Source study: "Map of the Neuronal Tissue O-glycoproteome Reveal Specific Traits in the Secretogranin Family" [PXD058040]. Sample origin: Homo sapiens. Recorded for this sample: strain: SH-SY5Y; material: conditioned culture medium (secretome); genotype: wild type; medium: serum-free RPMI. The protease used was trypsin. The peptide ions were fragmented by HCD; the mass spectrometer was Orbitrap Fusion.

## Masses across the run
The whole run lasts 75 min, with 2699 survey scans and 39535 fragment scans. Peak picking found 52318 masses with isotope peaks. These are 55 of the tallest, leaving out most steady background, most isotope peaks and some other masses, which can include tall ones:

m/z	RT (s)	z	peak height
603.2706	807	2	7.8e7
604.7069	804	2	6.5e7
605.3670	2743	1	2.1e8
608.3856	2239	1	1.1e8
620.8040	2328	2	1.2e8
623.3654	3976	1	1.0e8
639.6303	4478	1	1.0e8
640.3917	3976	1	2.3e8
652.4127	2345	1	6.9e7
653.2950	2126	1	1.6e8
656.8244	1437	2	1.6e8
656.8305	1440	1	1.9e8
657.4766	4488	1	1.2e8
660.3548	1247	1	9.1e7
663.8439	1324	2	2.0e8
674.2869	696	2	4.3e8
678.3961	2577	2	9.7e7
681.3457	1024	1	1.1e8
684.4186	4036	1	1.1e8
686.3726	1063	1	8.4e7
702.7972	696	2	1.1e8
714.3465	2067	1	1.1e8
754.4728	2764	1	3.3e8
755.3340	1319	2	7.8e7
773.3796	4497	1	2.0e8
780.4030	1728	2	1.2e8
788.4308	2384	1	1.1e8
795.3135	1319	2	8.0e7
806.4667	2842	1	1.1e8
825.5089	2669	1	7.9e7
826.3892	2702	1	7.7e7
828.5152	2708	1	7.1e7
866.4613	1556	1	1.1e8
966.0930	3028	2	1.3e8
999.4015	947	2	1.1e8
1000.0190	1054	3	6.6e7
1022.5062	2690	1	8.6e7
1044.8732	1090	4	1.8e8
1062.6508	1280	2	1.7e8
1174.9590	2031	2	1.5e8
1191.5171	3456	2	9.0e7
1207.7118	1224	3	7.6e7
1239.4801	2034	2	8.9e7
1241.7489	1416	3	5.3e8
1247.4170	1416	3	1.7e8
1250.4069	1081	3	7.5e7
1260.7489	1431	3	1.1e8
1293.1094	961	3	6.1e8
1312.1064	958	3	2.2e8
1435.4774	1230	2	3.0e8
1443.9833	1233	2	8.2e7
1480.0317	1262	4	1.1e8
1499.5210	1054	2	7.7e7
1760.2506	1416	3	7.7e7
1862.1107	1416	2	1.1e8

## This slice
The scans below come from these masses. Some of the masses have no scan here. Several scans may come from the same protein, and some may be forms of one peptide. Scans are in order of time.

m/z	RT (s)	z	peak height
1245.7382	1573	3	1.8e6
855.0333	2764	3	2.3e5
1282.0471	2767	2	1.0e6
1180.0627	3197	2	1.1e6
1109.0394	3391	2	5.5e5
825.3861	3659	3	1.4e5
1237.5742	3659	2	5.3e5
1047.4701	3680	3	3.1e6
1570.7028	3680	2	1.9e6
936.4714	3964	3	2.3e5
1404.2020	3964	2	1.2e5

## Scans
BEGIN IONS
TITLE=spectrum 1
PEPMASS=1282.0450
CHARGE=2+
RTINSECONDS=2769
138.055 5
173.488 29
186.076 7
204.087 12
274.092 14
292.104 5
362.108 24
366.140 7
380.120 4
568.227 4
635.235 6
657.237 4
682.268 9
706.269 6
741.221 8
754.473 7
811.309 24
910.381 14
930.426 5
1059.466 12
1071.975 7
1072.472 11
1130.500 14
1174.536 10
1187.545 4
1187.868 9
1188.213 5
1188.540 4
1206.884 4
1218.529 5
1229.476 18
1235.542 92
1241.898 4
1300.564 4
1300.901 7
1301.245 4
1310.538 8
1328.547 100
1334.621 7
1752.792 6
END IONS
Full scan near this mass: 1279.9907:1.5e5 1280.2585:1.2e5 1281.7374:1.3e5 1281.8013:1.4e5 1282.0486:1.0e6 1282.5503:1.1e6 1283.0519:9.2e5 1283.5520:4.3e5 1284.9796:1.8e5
Fragment ions: 568.227 -> y5, 682.268 -> y6, 811.309 -> y7, 910.381 -> y8, 1218.529 -> y11-NH3, 1229.476 -> b12, 1235.542 -> y11, 1310.538 -> b13-H2O, 1328.547 -> b13, 1334.621 -> y12, 1752.792 -> b17
Peptide: APLATGEDDDDEVPDLVENFDEAS
Confidence in the match: fairly high

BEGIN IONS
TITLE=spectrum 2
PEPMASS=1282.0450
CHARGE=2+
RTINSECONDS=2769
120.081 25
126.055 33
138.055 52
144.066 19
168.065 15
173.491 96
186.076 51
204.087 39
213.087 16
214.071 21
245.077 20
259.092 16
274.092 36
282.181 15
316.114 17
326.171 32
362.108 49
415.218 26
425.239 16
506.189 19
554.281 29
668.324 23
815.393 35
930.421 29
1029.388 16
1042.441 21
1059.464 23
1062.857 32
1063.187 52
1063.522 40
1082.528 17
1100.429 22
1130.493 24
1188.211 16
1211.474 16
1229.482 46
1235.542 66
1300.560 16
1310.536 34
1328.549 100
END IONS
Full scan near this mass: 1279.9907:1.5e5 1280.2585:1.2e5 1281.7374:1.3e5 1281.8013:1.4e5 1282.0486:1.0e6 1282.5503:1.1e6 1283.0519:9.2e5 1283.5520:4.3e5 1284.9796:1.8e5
The same precursor as scan 1 and at about the same time. Recurring here: that scan's b12, b13 and y11.
Fragment ions: 120.081 -> Imm-F, 282.181 -> b3, 316.114 -> int(DEA), 326.171 -> int(EVP), 425.239 -> int(VPDL), 506.189 -> int(ENFD), 554.281 -> int(PDLVE), 668.324 -> int(PDLVEN), 1100.429 -> b11, 1211.474 -> b12-H2O, 1229.482 -> b12, 1235.542 -> y11, 1300.560 -> a13, 1310.536 -> b13-H2O, 1328.549 -> b13
Peptide: APLATGEDDDDEVPDLVENFDEAS
Confidence in the match: low

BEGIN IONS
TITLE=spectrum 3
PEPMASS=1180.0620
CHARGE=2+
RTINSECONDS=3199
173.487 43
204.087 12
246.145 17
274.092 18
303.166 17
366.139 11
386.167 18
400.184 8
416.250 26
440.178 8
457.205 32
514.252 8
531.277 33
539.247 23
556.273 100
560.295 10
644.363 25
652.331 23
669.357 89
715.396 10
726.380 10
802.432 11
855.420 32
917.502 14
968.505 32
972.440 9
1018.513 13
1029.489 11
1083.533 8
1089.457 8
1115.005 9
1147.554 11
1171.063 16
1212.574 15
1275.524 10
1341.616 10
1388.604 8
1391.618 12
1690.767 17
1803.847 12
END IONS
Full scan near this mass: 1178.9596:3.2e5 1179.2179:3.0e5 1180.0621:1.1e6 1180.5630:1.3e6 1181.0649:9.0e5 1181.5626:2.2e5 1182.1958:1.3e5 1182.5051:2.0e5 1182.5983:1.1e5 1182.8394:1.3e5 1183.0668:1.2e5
Fragment ions: 246.145 -> y2, 303.166 -> y3, 386.167 -> b4, 400.184 -> int(DNVA), 416.250 -> y4, 440.178 -> b5-NH3, 457.205 -> b5, 514.252 -> y5-NH3, 531.277 -> y5, 539.247 -> b6-NH3, 556.273 -> b6, 644.363 -> y6, 652.331 -> b7-NH3, 669.357 -> b7, 715.396 -> y7, 726.380 -> b8, 802.432 -> y8, 855.420 -> b9, 968.505 -> b10, 1018.513 -> y10, 1083.533 -> b11, 1147.554 -> y11, 1171.063 -> precursor-H2O++, 1212.574 -> b12, 1341.616 -> b13, 1391.618 -> y13, 1690.767 -> y16, 1803.847 -> y17
Peptide: GDNVAVIGEIDEETDSALDLGNI
Confidence in the match: high

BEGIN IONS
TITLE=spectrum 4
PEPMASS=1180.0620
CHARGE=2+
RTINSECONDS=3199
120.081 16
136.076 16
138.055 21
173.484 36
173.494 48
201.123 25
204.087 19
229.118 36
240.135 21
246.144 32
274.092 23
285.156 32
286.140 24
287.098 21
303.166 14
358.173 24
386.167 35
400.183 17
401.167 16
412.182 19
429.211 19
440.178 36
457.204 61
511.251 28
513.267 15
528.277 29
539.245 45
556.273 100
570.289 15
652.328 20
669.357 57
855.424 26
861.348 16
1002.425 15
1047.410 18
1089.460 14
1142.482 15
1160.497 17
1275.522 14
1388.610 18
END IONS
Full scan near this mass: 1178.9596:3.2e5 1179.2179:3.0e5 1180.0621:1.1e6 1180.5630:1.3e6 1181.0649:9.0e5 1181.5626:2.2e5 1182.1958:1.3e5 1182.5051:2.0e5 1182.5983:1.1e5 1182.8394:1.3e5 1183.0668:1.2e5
The same precursor as scan 3 and at about the same time. Shared peaks include scan 3's b4, b5, b6, b7, b9, y2 and y3.
Fragment ions: 229.118 -> y2-NH3, 246.144 -> y2, 285.156 -> y3-H2O, 286.140 -> y3-NH3, 287.098 -> b3, 303.166 -> y3, 358.173 -> a4, 386.167 -> b4, 400.183 -> int(DNVA), 429.211 -> a5, 440.178 -> b5-NH3, 457.204 -> b5, 513.267 -> y5-H2O, 528.277 -> a6, 539.245 -> b6-NH3, 556.273 -> b6, 652.328 -> b7-NH3, 669.357 -> b7, 855.424 -> b9
Peptide: GDNVAVIGEIDEETDSALDLGNI
Confidence in the match: fairly high

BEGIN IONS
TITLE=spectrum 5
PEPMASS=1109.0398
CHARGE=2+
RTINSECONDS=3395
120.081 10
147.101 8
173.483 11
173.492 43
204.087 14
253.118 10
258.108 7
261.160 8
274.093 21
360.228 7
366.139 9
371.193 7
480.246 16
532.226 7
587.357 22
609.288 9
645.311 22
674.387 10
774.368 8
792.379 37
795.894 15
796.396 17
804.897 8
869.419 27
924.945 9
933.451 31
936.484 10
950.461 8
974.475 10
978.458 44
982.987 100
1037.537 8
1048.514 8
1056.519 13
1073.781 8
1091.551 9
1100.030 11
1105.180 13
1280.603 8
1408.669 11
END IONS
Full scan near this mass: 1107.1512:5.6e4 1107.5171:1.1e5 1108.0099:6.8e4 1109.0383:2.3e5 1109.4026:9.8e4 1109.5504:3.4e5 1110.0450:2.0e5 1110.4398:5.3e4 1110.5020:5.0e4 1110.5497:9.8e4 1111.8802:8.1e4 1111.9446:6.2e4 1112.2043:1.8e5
Fragment ions: 120.081 -> Imm-F, 253.118 -> y2, 261.160 -> b2, 360.228 -> b3, 371.193 -> int(LEQ), 480.246 -> y4, 587.357 -> b6, 609.288 -> y5, 674.387 -> b7, 792.379 -> y7-NH3, 936.484 -> b9, 1037.537 -> b10, 1100.030 -> precursor-H2O++, 1408.669 -> b13
Peptide: LFVGGLSFDTNEQSLEQVFS
Confidence in the match: high

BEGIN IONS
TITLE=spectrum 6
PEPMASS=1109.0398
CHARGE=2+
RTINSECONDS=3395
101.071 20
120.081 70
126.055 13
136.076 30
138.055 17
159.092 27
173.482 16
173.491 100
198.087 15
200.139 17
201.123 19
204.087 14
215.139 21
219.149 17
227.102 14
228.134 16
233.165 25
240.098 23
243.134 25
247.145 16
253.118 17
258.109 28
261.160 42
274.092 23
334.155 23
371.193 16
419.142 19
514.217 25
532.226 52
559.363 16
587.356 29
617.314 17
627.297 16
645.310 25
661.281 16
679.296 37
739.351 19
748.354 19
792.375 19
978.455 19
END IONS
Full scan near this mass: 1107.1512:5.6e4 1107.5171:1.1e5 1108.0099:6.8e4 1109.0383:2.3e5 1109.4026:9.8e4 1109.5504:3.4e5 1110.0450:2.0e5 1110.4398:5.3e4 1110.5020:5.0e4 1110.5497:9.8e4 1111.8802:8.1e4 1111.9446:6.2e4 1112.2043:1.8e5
The same precursor as scan 5 and at about the same time. Recurring here: that scan's b2, b6 and y2.
Fragment ions: 101.071 -> Imm-Q, 120.081 -> Imm-F, 228.134 -> int(GGL), 233.165 -> a2, 253.118 -> y2, 261.160 -> b2, 371.193 -> int(LEQ), 559.363 -> a6, 587.356 -> b6, 792.375 -> y7-NH3
Peptide: LFVGGLSFDTNEQSLEQVFS
Confidence in the match: low

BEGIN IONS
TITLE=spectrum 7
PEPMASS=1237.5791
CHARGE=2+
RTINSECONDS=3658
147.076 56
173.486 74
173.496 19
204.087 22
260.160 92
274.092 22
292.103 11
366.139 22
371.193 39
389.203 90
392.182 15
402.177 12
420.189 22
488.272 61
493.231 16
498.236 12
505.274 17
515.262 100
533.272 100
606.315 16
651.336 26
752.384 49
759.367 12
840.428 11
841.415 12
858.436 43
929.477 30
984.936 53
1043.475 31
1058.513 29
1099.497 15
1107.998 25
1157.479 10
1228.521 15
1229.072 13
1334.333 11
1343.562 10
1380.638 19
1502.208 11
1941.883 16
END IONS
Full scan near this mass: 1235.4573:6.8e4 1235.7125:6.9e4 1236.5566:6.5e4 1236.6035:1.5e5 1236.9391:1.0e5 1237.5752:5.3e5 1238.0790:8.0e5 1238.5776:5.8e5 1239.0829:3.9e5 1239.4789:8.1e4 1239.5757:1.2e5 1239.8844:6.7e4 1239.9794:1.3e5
Fragment ions: 147.076 -> y1, 260.160 -> y2, 371.193 -> y3-H2O, 389.203 -> y3, 392.182 -> int(YVE), 402.177 -> b4-H2O, 420.189 -> b4, 488.272 -> y4, 493.231 -> int(TYVE), 505.274 -> a5, 515.262 -> b5-H2O, 533.272 -> b5, 651.336 -> y5, 752.384 -> y6, 759.367 -> b7, 840.428 -> b8-H2O, 841.415 -> b8-NH3, 858.436 -> b8, 929.477 -> b9, 1058.513 -> b10, 1229.072 -> precursor-NH3++, 1941.883 -> y16
Peptide: GNFTLPEVAEC[Carbamidomethyl]FDEITYVELQ
Confidence in the match: high

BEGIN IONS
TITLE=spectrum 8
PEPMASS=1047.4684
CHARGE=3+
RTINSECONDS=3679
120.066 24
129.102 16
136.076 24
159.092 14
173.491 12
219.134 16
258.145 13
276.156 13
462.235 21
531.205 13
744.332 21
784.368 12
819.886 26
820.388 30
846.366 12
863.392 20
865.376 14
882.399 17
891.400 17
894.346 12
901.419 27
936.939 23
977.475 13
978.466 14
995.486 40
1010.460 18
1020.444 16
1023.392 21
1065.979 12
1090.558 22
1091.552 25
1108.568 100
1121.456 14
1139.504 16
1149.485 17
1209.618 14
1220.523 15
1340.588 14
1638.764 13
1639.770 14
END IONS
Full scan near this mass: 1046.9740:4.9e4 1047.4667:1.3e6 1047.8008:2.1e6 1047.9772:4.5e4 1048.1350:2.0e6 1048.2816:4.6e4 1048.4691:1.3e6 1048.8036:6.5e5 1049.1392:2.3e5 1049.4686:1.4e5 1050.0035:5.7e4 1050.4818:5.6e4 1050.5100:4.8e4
Fragment ions: 120.066 -> y1, 136.076 -> Imm-Y, 159.092 -> Imm-W, 219.134 -> y2, 258.145 -> y3-H2O, 276.156 -> y3, 462.235 -> y4, 846.366 -> y8-NH3, 863.392 -> y8, 865.376 -> b8-NH3, 882.399 -> b8, 977.475 -> b9-H2O, 978.466 -> b9-NH3, 995.486 -> b9, 1010.460 -> y9, 1090.558 -> b10-H2O, 1091.552 -> b10-NH3, 1108.568 -> b10, 1139.504 -> y10, 1209.618 -> b11, 1638.764 -> b15, 1639.770 -> b15 isotope
Peptide: SGTIFDNFLITNDEAYAEEFGNETWGVT
Confidence in the match: fairly high

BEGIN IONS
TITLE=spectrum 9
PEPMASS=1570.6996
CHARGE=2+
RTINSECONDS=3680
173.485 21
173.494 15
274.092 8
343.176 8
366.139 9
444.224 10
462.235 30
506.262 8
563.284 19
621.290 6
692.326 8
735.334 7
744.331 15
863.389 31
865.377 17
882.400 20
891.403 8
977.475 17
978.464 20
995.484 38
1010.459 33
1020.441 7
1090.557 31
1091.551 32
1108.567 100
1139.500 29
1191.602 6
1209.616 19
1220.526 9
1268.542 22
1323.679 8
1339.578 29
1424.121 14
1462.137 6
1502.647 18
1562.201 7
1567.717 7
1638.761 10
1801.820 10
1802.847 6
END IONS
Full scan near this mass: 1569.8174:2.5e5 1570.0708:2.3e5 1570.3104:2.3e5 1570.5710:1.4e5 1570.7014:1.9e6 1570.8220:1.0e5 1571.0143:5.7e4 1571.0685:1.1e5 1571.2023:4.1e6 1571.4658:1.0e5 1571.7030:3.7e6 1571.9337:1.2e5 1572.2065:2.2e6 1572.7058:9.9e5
Same neutral mass as scan 8, in a different charge state and at about the same time. Recurring here: scan 8's b9, b10, b11, b15, y4, y8, y9 and y10.
Fragment ions: 343.176 -> int(WGV), 444.224 -> y4-H2O, 462.235 -> y4, 506.262 -> b5, 563.284 -> y5, 621.290 -> b6, 692.326 -> y6, 735.334 -> b7, 863.389 -> y8, 865.377 -> b8-NH3, 882.400 -> b8, 977.475 -> b9-H2O, 978.464 -> b9-NH3, 995.484 -> b9, 1010.459 -> y9, 1090.557 -> b10-H2O, 1091.551 -> b10-NH3, 1108.567 -> b10, 1139.500 -> y10, 1191.602 -> b11-H2O, 1209.616 -> b11, 1268.542 -> y11, 1339.578 -> y12, 1502.647 -> y13, 1562.201 -> precursor-NH3++, 1567.717 -> b14, 1638.761 -> b15, 1801.820 -> b16
Peptide: SGTIFDNFLITNDEAYAEEFGNETWGVT
Confidence in the match: high

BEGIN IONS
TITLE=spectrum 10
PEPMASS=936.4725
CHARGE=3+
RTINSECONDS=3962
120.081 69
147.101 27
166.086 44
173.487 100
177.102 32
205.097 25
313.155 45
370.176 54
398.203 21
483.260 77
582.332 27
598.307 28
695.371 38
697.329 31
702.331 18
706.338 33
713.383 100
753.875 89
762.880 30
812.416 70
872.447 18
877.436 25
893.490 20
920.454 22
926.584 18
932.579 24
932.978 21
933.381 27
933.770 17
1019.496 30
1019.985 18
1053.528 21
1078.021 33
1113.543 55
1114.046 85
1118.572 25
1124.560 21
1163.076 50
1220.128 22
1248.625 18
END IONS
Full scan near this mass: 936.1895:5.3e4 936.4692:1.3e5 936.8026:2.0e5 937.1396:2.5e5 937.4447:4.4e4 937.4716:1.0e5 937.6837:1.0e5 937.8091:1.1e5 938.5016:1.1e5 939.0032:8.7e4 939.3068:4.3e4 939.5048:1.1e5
Fragment ions: 120.081 -> Imm-F, 166.086 -> y1, 313.155 -> y2, 370.176 -> y3, 398.203 -> b5, 483.260 -> y4, 582.332 -> y5, 695.371 -> b8-H2O, 713.383 -> b8, 1053.528 -> b12, 1124.560 -> b13
Peptide: TGPAATTLPDGAAAESLVESSEVAVIGFF
Confidence in the match: fairly high

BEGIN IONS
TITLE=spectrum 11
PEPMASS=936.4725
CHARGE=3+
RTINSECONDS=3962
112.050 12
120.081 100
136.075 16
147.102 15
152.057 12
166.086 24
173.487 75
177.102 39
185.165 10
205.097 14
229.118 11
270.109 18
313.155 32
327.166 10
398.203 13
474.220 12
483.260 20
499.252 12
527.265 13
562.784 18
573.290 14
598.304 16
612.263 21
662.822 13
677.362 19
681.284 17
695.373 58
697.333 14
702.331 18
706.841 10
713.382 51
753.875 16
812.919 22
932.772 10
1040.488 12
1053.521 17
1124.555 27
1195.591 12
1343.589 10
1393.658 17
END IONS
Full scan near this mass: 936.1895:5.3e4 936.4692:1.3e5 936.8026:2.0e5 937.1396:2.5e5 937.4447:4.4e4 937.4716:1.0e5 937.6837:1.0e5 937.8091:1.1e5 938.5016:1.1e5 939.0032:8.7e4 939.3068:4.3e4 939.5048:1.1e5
The same precursor as scan 10 and at about the same time. Shared peaks include that scan's b5, b8, b12, b13, y1, y2 and y4.
Fragment ions: 120.081 -> Imm-F, 166.086 -> y1, 177.102 -> int(GF-CO), 205.097 -> int(GF), 229.118 -> int(VE), 270.109 -> int(PDG), 313.155 -> y2, 327.166 -> b4, 398.203 -> b5, 483.260 -> y4, 499.252 -> b6, 695.373 -> b8-H2O, 713.382 -> b8, 1053.521 -> b12, 1124.555 -> b13, 1195.591 -> b14, 1393.658 -> b16-H2O
Peptide: TGPAATTLPDGAAAESLVESSEVAVIGFF
Confidence in the match: fairly high

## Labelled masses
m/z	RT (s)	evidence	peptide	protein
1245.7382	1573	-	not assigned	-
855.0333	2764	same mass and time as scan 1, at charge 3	APLATGEDDDDEVPDLVENFDEAS	BTF3
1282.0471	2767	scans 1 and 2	APLATGEDDDDEVPDLVENFDEAS	BTF3
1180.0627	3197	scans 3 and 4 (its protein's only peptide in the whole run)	GDNVAVIGEIDEETDSALDLGNI	LSM8 (rests on one peptide)
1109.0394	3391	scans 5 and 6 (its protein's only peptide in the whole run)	LFVGGLSFDTNEQSLEQVFS	CIRBP (rests on one peptide)
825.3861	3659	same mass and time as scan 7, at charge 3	GNFTLPEVAEC[Carbamidomethyl]FDEITYVELQ	HNRNPU
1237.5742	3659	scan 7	GNFTLPEVAEC[Carbamidomethyl]FDEITYVELQ	HNRNPU
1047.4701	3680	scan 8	SGTIFDNFLITNDEAYAEEFGNETWGVT	CALR
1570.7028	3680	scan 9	SGTIFDNFLITNDEAYAEEFGNETWGVT	CALR
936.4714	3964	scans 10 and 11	TGPAATTLPDGAAAESLVESSEVAVIGFF	P4HB
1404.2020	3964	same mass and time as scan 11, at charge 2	TGPAATTLPDGAAAESLVESSEVAVIGFF	P4HB